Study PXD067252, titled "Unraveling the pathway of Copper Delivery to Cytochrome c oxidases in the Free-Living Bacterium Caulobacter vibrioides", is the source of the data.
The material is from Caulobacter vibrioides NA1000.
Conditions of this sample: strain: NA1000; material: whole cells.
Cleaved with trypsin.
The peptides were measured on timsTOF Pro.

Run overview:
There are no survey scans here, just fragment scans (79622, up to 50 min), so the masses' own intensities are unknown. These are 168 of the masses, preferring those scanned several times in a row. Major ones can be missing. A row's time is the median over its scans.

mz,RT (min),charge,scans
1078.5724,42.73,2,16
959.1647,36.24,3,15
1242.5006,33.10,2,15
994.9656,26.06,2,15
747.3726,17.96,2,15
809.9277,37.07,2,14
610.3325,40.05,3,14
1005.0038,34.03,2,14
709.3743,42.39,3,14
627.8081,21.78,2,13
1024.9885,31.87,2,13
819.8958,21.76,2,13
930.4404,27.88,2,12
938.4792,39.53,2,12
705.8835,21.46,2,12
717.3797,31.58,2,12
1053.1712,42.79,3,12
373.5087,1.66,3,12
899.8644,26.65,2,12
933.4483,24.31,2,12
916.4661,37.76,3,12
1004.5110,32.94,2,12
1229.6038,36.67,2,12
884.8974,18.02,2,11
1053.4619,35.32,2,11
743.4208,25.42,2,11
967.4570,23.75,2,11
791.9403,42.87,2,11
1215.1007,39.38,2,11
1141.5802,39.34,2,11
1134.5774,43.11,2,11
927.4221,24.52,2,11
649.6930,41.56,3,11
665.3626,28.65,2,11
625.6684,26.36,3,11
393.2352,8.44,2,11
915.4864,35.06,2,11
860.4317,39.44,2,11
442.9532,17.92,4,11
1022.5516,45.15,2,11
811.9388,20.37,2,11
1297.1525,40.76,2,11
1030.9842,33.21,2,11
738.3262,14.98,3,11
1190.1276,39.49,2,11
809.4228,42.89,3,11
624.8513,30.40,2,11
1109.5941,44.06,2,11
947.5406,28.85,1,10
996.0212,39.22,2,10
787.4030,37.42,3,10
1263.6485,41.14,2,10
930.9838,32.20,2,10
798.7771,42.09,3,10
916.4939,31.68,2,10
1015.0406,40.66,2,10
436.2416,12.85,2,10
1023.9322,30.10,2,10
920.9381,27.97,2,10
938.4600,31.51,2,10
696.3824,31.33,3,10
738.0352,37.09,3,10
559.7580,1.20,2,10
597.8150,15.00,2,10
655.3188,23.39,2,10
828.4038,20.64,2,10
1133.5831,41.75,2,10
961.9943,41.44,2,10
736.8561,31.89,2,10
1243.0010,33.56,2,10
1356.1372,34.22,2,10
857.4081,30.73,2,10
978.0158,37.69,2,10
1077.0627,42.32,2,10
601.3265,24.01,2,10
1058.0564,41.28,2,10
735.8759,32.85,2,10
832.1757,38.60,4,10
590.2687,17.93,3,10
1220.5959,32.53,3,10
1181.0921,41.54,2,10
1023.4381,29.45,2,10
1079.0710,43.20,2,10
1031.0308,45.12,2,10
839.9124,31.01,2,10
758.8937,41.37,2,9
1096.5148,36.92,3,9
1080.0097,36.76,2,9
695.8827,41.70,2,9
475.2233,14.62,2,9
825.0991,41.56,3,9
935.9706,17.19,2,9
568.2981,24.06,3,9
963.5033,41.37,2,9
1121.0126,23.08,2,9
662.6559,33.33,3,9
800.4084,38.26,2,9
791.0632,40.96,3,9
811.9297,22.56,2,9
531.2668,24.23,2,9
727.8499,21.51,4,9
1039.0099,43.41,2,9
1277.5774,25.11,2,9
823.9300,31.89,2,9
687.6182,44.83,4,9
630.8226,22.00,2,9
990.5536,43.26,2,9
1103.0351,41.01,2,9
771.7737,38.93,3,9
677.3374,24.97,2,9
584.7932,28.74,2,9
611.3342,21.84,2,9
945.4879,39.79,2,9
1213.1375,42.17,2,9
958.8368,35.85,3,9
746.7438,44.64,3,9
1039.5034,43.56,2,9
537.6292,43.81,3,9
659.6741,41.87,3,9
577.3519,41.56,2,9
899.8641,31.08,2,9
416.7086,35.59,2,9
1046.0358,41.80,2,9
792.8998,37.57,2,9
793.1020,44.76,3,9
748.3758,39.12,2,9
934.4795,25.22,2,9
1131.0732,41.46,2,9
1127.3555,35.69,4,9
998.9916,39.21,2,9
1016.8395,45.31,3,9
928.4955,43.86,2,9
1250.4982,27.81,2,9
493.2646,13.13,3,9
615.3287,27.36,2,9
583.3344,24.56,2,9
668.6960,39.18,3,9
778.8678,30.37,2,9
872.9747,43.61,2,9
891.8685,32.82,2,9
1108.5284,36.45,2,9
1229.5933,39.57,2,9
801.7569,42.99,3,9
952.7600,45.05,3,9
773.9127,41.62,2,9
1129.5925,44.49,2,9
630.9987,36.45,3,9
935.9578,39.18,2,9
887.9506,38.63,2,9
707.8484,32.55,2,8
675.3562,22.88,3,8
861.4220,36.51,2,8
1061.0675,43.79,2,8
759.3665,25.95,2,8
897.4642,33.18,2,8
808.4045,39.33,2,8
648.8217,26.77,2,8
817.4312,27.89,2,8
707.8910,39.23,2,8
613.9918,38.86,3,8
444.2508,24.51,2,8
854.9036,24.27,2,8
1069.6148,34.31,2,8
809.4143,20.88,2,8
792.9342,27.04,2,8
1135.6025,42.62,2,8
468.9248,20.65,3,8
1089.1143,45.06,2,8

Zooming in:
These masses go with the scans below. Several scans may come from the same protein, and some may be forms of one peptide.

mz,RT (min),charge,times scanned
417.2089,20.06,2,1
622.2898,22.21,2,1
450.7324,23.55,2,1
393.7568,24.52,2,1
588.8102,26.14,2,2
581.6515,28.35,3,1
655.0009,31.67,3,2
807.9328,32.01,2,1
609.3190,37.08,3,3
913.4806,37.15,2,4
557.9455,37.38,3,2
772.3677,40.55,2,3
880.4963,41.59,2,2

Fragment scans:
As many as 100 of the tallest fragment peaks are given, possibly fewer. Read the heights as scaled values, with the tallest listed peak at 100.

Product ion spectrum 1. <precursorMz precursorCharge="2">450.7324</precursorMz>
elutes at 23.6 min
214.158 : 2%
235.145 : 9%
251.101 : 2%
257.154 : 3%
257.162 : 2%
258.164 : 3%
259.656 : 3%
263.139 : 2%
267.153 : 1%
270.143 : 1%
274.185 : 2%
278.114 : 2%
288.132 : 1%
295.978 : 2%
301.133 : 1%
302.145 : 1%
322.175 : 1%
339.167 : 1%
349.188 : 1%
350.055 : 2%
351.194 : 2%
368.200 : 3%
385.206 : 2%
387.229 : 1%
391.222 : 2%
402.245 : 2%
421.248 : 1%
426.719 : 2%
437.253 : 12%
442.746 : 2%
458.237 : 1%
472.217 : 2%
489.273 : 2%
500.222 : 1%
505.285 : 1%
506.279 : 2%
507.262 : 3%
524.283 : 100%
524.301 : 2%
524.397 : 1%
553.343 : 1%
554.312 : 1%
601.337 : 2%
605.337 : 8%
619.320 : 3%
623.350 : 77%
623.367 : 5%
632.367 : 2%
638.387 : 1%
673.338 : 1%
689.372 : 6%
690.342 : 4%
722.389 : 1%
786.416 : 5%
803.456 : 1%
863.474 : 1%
Peak identities:
- 274.185: y2
- 437.253: y3
- 524.283: y4
- 623.350: y5
- 786.416: y6
- 278.114: b3
- 257.162: y2-NH3
- 506.279: y4-H2O
- 507.262: y4-NH3
- 605.337: y5-H2O
- 235.145: internal-YV-CO
- 251.101: internal-SY
- 263.139: internal-YV
Matches:
1. GGYVSYVR (high, 99%)

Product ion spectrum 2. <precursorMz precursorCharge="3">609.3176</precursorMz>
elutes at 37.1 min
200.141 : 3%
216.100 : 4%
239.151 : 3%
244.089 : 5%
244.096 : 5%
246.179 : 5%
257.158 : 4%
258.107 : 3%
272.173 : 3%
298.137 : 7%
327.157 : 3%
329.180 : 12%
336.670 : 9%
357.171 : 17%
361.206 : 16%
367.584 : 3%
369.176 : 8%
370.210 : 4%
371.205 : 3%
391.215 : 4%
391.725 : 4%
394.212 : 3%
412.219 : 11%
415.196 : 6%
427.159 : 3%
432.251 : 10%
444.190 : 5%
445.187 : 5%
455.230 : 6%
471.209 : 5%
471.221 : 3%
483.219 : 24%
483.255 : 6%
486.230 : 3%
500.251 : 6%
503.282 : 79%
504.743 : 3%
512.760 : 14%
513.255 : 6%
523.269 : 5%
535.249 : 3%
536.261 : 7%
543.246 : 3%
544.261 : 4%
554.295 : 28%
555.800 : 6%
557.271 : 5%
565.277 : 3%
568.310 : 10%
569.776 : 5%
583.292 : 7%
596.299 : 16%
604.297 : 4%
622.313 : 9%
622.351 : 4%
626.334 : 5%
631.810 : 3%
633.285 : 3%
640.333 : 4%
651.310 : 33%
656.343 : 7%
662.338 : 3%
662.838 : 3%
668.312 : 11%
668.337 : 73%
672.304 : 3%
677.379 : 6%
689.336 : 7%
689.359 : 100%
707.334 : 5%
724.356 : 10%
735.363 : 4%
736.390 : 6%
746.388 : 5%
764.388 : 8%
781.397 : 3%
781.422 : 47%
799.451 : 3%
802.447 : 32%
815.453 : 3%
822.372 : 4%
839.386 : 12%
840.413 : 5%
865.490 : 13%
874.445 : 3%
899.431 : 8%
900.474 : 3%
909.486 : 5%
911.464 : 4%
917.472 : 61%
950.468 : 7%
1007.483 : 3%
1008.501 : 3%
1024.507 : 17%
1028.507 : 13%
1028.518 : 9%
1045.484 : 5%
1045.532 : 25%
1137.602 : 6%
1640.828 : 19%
Peak identities:
- 246.179: y2
- 361.206: y3
- 432.251: y4
- 503.282: y5
- 689.359: y6
- 802.447: y7
- 917.472: y8
- 1045.532: y9
- 523.269: y9++
- 1640.828: y15
- 412.219: b4
- 483.255: b5
- 554.295: b6
- 668.337: b7
- 781.422: b8
- 391.215: b8++
- 909.486: b9
- 1024.507: b10
- 512.760: b10++
- 1137.602: b11
- 662.338: b12++
- 840.413: b16++
- 336.670: y6-NH3++
- 1028.507: y9-NH3
- 394.212: b4-H2O
- 651.310: b7-NH3
- 764.388: b8-NH3
- 1007.483: b10-NH3
- 689.336: b13-NH3++
- 258.107: internal-AAD
- 369.176: internal-PEAA
- 370.210: internal-AANI
- 371.205: internal-LWA
- 415.196: internal-DLW
- 444.190: internal-WAAD
- 471.221: internal-NIQD
- 483.219: internal-PEAAN
- 662.838: b12++ iso1
Matches:
1. GKPEAANIQDLWAADVK (high, 99%)

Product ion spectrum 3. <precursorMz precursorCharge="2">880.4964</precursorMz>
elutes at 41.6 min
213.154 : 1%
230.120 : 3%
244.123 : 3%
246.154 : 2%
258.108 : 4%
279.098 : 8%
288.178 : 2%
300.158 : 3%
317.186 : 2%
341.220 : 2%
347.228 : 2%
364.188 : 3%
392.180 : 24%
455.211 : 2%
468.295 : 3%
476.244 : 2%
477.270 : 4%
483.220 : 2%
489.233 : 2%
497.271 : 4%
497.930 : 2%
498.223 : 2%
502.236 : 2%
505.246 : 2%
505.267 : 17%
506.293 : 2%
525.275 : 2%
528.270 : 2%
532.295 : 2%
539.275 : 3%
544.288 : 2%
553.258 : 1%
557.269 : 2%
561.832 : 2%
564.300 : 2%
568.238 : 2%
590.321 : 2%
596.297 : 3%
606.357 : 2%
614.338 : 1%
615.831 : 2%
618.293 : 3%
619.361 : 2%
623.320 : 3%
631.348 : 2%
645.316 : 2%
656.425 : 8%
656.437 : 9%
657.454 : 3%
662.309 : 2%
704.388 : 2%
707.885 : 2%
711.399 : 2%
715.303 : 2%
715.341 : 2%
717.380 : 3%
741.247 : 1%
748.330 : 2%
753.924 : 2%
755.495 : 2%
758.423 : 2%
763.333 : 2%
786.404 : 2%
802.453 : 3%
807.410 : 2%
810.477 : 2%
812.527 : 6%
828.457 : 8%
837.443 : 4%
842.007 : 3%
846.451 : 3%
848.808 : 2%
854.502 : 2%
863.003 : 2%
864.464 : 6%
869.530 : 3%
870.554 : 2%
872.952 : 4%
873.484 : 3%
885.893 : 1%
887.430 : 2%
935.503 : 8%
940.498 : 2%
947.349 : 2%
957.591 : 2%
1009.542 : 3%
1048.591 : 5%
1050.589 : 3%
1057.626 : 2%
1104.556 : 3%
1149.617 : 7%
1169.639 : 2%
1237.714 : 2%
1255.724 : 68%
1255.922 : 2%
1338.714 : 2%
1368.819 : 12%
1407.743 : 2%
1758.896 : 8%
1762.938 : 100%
Peak identities:
- 347.228: y3
- 656.437: y6
- 755.495: y7
- 812.527: y8
- 869.530: y9
- 1057.626: y11
- 1255.724: y13
- 1368.819: y14
- 279.098: b2
- 392.180: b3
- 505.267: b4
- 1104.556: b11
- 1237.714: y13-H2O
- 619.361: y13-H2O++
- 786.404: b7-H2O
- 364.188: a3
- 477.270: a4
- 300.158: internal-PTT
Matches:
1. YDILPTTSGGVPLVVTK (high, 99%)

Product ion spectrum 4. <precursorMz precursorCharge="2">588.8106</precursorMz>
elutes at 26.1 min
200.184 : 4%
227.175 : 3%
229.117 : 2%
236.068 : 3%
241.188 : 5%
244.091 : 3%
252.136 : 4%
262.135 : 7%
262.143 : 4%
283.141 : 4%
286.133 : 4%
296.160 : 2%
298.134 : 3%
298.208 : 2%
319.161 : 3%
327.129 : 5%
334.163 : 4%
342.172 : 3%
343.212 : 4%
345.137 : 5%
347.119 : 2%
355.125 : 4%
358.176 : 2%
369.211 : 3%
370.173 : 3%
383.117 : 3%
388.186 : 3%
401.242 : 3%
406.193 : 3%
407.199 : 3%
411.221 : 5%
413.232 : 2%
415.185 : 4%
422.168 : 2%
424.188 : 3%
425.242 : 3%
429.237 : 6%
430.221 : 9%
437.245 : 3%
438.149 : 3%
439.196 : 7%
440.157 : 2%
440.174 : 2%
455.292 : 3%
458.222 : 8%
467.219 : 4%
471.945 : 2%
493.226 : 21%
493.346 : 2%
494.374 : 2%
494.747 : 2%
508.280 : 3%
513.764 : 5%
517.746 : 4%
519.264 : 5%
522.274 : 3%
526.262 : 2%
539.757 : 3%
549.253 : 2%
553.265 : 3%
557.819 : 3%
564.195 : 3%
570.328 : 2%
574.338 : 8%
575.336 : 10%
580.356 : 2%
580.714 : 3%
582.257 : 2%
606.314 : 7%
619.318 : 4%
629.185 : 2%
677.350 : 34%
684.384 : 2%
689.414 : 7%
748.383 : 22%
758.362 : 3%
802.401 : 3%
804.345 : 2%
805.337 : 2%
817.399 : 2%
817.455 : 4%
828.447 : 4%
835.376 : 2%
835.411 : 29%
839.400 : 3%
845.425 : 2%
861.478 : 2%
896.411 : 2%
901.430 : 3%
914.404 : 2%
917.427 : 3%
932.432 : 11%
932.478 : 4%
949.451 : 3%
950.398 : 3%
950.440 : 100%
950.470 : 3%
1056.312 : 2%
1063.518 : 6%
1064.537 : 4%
Peak identities:
- 262.143: y2
- 319.161: y3
- 406.193: y4
- 493.226: y5
- 606.314: y6
- 677.350: y7
- 748.383: y8
- 835.411: y9
- 950.440: y10
- 1063.518: y11
- 227.175: b2
- 429.237: b4
- 684.384: b7
- 388.186: y4-H2O
- 817.399: y9-H2O
- 932.432: y10-H2O
- 467.219: y10-NH3++
- 411.221: b4-H2O
- 401.242: a4
- 229.117: internal-ID
- 347.119: internal-SSGD
Matches:
1. LIDSAALSSGDK (high, 99%)

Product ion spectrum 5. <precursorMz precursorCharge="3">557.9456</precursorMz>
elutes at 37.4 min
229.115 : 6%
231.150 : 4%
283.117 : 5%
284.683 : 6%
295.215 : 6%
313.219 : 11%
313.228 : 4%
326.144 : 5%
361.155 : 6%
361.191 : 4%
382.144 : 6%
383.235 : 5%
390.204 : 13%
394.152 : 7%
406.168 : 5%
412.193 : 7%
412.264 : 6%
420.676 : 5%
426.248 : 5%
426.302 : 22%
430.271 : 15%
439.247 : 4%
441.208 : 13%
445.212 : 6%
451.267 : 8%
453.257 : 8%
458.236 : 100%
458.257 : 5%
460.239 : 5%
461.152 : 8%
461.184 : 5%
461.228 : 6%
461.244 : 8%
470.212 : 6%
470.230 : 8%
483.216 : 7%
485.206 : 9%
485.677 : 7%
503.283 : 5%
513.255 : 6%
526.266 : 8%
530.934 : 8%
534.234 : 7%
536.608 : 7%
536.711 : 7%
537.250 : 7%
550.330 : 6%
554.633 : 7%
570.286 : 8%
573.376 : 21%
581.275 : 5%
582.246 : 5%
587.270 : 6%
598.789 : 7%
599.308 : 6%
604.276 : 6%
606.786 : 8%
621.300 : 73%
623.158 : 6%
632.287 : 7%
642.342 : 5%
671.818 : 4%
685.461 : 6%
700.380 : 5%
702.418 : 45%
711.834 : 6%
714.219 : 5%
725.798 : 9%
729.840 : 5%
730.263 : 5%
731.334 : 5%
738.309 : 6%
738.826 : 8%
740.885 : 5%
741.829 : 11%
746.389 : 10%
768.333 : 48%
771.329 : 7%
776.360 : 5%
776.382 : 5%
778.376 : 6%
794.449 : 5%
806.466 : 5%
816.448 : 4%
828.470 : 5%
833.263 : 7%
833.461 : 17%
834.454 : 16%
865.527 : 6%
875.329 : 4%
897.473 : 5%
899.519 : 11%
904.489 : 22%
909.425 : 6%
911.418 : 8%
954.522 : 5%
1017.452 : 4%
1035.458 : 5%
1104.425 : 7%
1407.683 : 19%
Peak identities:
- 458.236: y4
- 621.300: y5
- 768.333: y6
- 313.219: b3
- 426.302: b4
- 573.376: b5
- 702.418: b6
- 833.461: b7
- 904.489: b8
- 526.266: b9++
- 441.208: y4-NH3
- 604.276: y5-NH3
- 1035.458: y9-CH4SO
- 295.215: b3-H2O
- 816.448: b7-NH3
- 598.789: b10-H2O++
- 382.144: internal-AM(+15.99)Y
- 390.204: internal-LFE
- 503.283: internal-ILFE
Matches:
1. KAILFEMAM(+15.99)YPGER (high, 99%)

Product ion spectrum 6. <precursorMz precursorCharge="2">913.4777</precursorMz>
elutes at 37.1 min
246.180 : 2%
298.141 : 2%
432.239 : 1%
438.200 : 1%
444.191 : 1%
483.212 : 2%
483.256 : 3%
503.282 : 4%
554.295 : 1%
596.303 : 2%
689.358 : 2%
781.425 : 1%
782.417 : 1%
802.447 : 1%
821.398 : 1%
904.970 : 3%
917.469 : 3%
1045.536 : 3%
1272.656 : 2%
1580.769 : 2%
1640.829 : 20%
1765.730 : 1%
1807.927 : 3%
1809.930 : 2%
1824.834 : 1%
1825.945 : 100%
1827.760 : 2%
Same neutral mass as scan 2, at another charge and at about the same time. Recurring here: scan 2's y2, y4, y5, y6, y7, y8, y9 and y15.
Peak identities:
- 246.180: y2
- 432.239: y4
- 503.282: y5
- 689.358: y6
- 802.447: y7
- 917.469: y8
- 1045.536: y9
- 1272.656: y11
- 1640.829: y15
- 483.256: b5
- 554.295: b6
- 781.425: b8
- 1580.769: b15
- 904.970: parent-NH3++
- 1825.945: parent
- 298.141: internal-PEA
- 444.191: internal-WAAD
- 596.303: internal-PEAANI
Matches:
1. GKPEAANIQDLWAADVK (high, 99%)

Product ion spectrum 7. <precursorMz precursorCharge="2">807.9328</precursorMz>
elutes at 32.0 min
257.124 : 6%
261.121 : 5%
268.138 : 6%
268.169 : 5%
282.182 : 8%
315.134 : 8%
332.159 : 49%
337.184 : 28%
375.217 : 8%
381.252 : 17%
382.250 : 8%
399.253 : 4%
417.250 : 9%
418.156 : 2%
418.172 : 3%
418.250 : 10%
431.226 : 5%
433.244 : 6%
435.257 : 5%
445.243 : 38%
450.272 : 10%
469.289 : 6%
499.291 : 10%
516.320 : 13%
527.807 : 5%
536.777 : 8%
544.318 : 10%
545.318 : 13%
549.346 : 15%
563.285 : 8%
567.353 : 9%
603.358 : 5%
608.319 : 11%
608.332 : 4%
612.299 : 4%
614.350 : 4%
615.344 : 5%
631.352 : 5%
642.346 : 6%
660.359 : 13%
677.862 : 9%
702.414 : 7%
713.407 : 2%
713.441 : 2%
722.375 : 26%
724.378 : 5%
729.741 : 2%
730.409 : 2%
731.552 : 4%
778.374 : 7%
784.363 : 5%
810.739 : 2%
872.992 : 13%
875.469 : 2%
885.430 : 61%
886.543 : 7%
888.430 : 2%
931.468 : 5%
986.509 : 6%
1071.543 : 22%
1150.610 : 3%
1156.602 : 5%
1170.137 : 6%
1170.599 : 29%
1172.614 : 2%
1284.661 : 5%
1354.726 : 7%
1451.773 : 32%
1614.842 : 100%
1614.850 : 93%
Peak identities:
- 608.332: y5
- 722.375: y7
- 885.430: y8
- 1071.543: y10
- 1170.599: y11
- 642.346: y12++
- 1354.726: y13
- 677.862: y13++
- 1451.773: y14
- 261.121: b2
- 332.159: b3
- 445.243: b4
- 544.318: b5
- 631.352: b6
- 730.409: b7
- 875.469: b8-H2O
- 417.250: a4
- 516.320: a5
- 702.414: a7
- 1614.842: parent
- 282.182: internal-PAI
- 381.252: internal-PAIV
- 567.353: internal-PAIVSV
Matches:
1. YPAIVSVYGGPHAQR (fairly high, 90%)

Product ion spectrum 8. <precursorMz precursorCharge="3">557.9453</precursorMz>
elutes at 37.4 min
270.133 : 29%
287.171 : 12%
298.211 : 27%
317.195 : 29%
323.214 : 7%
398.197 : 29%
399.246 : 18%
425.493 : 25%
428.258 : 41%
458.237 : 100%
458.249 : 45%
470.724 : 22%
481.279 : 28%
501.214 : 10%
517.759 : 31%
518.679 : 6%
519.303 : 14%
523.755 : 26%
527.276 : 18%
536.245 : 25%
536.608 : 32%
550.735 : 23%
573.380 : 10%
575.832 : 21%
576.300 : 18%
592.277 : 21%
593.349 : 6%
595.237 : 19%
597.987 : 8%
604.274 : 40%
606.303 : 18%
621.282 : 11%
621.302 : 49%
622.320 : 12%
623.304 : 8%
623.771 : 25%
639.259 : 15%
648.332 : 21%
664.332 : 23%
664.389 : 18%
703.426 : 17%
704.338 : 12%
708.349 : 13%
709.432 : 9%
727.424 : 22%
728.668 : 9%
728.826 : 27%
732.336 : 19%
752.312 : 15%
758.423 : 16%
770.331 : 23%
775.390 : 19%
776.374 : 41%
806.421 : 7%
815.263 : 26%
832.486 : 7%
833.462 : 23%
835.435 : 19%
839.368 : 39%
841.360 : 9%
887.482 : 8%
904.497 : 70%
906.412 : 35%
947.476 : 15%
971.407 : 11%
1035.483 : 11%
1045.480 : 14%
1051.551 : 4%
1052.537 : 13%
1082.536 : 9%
Same precursor as scan 5 and at about the same time. Shared peaks include scan 5's b5, b7, b8, y4 and y5.
Peak identities:
- 458.237: y4
- 621.302: y5
- 839.368: y7
- 623.771: y10++
- 573.380: b5
- 833.462: b7
- 904.497: b8
- 1051.551: b9
- 604.274: y5-NH3
- 704.338: y6-CH4SO
- 906.412: y8-CH4SO
- 887.482: b8-NH3
- 517.759: b9-NH3++
Matches:
1. KAILFEMAM(+15.99)YPGER (fairly high, 90%)

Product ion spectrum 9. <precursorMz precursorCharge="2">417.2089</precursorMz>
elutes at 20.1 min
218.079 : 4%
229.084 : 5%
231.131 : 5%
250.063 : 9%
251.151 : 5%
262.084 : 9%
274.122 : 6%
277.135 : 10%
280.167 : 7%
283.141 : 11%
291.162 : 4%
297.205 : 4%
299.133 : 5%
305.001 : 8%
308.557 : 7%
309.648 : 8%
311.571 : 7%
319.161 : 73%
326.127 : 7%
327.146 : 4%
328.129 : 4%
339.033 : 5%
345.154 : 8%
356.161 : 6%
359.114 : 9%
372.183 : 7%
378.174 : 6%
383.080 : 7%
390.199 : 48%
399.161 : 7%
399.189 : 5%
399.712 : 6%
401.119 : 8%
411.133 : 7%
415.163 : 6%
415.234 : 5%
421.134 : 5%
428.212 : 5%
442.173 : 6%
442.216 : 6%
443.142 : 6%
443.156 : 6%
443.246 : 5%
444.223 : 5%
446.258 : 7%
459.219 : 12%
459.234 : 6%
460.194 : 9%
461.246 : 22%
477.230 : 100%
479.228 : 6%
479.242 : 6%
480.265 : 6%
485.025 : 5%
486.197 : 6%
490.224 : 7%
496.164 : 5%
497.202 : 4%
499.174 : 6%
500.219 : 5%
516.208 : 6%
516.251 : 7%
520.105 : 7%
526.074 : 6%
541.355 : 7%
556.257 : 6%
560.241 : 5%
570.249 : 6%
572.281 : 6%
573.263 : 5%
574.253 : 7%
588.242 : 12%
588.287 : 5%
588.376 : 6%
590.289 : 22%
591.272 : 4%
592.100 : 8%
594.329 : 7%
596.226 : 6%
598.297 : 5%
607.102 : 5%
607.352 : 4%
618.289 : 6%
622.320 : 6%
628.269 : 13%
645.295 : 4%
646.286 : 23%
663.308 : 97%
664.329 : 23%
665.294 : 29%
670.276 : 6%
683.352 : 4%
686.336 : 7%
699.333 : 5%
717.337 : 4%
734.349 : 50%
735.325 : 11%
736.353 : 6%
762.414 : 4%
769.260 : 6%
Peak identities:
- 319.161: y3
- 390.199: y4
- 477.230: y5
- 663.308: y6
- 734.349: y7
- 444.223: b4
- 372.183: y4-H2O
- 459.219: y5-H2O
- 645.295: y6-H2O
- 646.286: y6-NH3
- 327.146: internal-AWS-H2O
- 345.154: internal-AWS
Matches:
1. VAWSADGK (high, 99%)

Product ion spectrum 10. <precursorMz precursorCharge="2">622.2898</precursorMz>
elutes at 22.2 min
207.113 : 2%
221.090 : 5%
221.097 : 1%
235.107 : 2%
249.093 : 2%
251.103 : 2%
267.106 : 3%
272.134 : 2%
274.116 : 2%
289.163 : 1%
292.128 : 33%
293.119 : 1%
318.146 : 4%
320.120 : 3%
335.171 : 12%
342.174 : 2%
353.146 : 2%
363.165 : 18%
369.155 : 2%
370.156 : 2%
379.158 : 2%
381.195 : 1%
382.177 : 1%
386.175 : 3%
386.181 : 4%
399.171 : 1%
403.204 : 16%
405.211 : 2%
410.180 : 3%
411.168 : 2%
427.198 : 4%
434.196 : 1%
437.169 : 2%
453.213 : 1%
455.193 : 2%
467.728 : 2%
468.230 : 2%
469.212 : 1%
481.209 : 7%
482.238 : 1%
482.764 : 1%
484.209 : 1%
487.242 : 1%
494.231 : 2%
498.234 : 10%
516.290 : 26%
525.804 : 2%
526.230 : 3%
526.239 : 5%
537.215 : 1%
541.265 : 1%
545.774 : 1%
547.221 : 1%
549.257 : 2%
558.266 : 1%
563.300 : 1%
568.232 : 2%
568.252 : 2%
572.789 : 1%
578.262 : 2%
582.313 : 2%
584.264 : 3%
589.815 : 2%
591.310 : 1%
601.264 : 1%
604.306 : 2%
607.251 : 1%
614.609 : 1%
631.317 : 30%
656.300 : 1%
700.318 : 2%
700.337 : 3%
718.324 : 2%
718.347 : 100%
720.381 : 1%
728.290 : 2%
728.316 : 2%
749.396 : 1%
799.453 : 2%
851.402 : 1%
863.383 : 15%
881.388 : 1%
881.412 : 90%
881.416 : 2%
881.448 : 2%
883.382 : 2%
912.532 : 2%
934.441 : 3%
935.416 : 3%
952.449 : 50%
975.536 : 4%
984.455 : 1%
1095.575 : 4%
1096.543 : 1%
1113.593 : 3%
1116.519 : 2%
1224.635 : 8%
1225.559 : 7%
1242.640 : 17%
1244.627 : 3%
Peak identities:
- 289.163: y2
- 403.204: y3
- 516.290: y4
- 631.317: y5
- 718.347: y6
- 881.412: y7
- 952.449: y8
- 558.266: y9++
- 292.128: b3
- 363.165: b4
- 526.230: b5
- 728.290: b7
- 272.134: y2-NH3
- 386.181: y3-NH3
- 700.337: y6-H2O
- 934.441: y8-H2O
- 935.416: y8-NH3
- 467.728: y8-H2O++
- 549.257: y9-H2O++
- 578.262: y10-NH3++
- 274.116: b3-H2O
- 335.171: a4
- 498.234: a5
- 207.113: internal-YA-CO
- 221.090: internal-GY
- 235.107: internal-YA
- 251.103: internal-YS
- 437.169: internal-AYSD
- 455.193: internal-GYAY
- 468.230: y8-H2O++ iso1
Matches:
1. AGYAYSDINNR (high, 99%)

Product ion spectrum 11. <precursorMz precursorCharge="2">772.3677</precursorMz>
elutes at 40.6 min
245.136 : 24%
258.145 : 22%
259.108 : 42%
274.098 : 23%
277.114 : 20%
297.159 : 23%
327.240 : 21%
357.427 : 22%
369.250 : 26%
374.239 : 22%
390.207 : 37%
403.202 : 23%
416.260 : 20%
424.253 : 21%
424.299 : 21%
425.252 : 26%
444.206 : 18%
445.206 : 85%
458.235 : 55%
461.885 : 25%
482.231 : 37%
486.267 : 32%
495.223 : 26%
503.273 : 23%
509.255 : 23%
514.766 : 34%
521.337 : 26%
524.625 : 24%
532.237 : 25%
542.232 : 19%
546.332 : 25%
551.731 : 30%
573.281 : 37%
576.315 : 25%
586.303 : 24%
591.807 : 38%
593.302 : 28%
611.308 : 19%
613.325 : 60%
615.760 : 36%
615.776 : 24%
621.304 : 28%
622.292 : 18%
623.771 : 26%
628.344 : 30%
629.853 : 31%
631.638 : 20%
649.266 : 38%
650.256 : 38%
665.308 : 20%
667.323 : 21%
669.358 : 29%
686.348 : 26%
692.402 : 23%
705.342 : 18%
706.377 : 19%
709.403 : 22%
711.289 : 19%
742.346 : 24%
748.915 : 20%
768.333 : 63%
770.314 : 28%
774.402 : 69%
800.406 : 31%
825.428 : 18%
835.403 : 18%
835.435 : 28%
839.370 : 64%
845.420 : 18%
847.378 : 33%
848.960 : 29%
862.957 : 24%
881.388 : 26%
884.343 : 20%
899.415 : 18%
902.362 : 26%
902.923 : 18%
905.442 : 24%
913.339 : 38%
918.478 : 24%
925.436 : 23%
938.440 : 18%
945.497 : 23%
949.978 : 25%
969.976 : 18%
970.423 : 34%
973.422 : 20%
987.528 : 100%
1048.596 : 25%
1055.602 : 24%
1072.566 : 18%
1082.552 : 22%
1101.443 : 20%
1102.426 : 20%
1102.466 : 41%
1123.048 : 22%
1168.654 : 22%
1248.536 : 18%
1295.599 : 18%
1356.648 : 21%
Relative to scan 8, the neutral mass is about 128.09 Da lighter. Recurring here: that scan's y4, y5, y7 and y10++.
Peak identities:
- 458.235: y4
- 621.304: y5
- 768.333: y6
- 839.370: y7
- 970.423: y8
- 623.771: y10++
- 905.442: b8-H2O
Matches:
1. AILFEMAM(+15.99)YPGER (fairly high, 90%)

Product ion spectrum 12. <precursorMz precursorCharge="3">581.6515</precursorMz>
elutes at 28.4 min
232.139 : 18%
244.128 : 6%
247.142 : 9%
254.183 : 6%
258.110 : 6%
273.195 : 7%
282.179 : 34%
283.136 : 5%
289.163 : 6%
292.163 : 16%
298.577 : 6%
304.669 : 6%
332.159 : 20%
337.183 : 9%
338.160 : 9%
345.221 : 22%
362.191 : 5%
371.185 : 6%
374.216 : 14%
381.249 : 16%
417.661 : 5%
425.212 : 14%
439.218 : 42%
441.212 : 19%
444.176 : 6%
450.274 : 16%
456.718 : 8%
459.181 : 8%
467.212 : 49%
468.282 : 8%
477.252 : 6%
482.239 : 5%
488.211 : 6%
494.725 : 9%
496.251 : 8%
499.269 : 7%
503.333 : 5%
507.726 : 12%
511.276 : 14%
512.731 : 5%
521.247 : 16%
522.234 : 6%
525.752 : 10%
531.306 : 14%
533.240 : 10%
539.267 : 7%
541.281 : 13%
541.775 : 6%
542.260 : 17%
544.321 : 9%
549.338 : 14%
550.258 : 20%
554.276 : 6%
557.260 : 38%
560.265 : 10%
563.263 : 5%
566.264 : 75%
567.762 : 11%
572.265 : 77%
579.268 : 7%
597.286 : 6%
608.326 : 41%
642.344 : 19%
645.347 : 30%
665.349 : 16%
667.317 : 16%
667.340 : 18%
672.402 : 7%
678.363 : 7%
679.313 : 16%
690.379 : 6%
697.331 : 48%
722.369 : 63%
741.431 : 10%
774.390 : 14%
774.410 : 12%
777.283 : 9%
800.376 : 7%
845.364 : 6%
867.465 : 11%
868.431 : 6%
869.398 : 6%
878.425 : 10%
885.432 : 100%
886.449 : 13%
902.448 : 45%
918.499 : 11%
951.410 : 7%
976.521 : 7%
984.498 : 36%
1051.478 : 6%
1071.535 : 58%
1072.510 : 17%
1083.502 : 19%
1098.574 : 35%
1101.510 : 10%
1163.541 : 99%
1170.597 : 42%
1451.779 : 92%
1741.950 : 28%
Relative to scan 7, this peptide measures about 128.08 Da heavier. Recurring here: that scan's y5, y7, y8, y10, y11, y12++ and y14. Shifted by that mass: scan 7's b5 to 672.402 (b6 here).
Peak identities:
- 374.216: y3
- 511.276: y4
- 608.326: y5
- 304.669: y5++
- 665.349: y6
- 722.369: y7
- 885.432: y8
- 984.498: y9
- 1071.535: y10
- 1170.597: y11
- 642.344: y12++
- 1451.779: y14
- 292.163: b2
- 672.402: b6
- 741.431: b7-H2O
- 282.179: internal-PAI
- 332.159: internal-YPA
- 381.249: internal-PAIV
- 468.282: internal-PAIVS
Matches:
1. KYPAIVSVYGGPHAQR (high, 99%)
Likely interfering peptide: LM(+15.99)QENWIGR/2 at m/z 581.79, with y2 232.139, y4 531.306, y5 645.347, y6 774.390, y7 902.448

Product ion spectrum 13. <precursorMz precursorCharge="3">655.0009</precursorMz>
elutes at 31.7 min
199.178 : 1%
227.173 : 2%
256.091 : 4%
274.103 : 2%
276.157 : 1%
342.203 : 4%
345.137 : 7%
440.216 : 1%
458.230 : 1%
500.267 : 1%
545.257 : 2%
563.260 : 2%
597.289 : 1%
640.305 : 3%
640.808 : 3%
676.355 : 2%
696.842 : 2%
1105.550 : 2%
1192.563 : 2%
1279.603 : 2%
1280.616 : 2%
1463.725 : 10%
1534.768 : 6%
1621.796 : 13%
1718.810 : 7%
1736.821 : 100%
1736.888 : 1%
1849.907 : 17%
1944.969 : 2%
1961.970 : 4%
Compared with scan 4, this peptide measures about 786.37 Da heavier. The peaks in common include scan 4's b2. Shifted by that mass: scan 4's y3 to 1105.550 (y10 here), y4 to 1192.563 (y11 here), y5 to 1279.603 (y12 here), y7 to 1463.725 (y14 here), y8 to 1534.768 (y15 here).
Peak identities:
- 276.157: y2
- 563.260: y5
- 676.355: y6
- 1105.550: y10
- 1192.563: y11
- 1279.603: y12
- 640.305: y12++
- 696.842: y13++
- 1463.725: y14
- 1534.768: y15
- 1621.796: y16
- 1736.821: y17
- 1849.907: y18
- 227.173: b2
- 342.203: b3
- 500.267: b5
- 458.230: y4-H2O
- 545.257: y5-H2O
- 1718.810: y17-H2O
- 199.178: a2
- 256.091: internal-DSA-H2O
- 274.103: internal-DSA
- 640.808: y12++ iso1
- 1280.616: y12 iso1
Matches:
1. LIDSAALSSGDKELSEAEK (high, 99%)

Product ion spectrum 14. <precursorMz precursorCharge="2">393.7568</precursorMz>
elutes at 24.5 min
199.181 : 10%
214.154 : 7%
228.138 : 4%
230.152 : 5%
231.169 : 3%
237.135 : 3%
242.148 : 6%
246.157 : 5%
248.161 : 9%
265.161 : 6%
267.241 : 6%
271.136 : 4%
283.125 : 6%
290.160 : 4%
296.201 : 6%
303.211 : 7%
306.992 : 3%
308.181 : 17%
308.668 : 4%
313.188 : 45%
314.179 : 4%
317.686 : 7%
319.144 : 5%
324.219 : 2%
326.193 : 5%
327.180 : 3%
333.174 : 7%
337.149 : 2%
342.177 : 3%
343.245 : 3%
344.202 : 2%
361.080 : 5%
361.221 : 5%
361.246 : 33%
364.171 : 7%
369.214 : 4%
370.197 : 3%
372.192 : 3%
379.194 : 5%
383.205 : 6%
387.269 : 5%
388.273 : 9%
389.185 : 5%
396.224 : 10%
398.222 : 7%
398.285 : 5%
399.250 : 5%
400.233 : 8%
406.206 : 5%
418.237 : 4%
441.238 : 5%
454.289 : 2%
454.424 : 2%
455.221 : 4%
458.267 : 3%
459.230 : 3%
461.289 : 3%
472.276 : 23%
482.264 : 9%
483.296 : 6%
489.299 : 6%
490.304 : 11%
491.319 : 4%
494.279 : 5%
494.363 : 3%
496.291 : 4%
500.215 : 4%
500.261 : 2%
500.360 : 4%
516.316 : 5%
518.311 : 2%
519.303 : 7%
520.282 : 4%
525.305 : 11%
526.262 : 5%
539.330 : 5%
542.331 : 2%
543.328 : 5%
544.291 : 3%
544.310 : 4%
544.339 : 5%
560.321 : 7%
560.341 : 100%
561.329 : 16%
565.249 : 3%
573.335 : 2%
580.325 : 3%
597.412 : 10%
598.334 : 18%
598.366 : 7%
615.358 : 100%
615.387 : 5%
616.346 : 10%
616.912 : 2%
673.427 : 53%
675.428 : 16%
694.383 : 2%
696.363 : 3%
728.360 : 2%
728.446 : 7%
Peak identities:
- 248.161: y2
- 361.246: y3
- 489.299: y4
- 560.341: y5
- 673.427: y6
- 230.152: y2-H2O
- 472.276: y4-NH3
- 542.331: y5-H2O
- 199.181: a2
- 313.188: internal-IAQ
Matches:
1. LIAQITK (high, 99%)

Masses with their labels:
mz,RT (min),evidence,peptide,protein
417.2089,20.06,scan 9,VAWSADGK,Xaa-pro dipeptidyl-peptidase (A0A0H3CBJ5)
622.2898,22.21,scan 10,AGYAYSDINNR,Xaa-pro dipeptidyl-peptidase (A0A0H3CBJ5)
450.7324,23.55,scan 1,GGYVSYVR,Xaa-pro dipeptidyl-peptidase (A0A0H3CBJ5)
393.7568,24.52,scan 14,LIAQITK,Xaa-pro dipeptidyl-peptidase (A0A0H3CBJ5)
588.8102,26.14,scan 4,LIDSAALSSGDK,Xaa-pro dipeptidyl-peptidase (A0A0H3CBJ5)
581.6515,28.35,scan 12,KYPAIVSVYGGPHAQR,Xaa-pro dipeptidyl-peptidase (A0A0H3CBJ5)
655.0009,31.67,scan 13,LIDSAALSSGDKELSEAEK,Xaa-pro dipeptidyl-peptidase (A0A0H3CBJ5)
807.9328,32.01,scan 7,YPAIVSVYGGPHAQR,Xaa-pro dipeptidyl-peptidase (A0A0H3CBJ5)
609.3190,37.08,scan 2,GKPEAANIQDLWAADVK,Xaa-pro dipeptidyl-peptidase (A0A0H3CBJ5)
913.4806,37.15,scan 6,GKPEAANIQDLWAADVK,Xaa-pro dipeptidyl-peptidase (A0A0H3CBJ5)
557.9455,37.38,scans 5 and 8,KAILFEMAM(+15.99)YPGER,Xaa-pro dipeptidyl-peptidase (A0A0H3CBJ5)
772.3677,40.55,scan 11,AILFEMAM(+15.99)YPGER,Xaa-pro dipeptidyl-peptidase (A0A0H3CBJ5)
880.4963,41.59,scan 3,YDILPTTSGGVPLVVTK,Conserved hypothetical membrane protein (A0A0H3CBS8)

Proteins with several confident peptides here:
- Scans 1, 2, 4, 5, 6, 7, 8, 9, 10, 11, 12, 13 and 14: 11 peptides of Xaa-pro dipeptidyl-peptidase (CCNA_02237, A0A0H3CBJ5). These scans cover residues 57-73, 80-98, 160-167, 288-295, 368-374, 513-528, 652-662 and 697-710 of its 738 residues.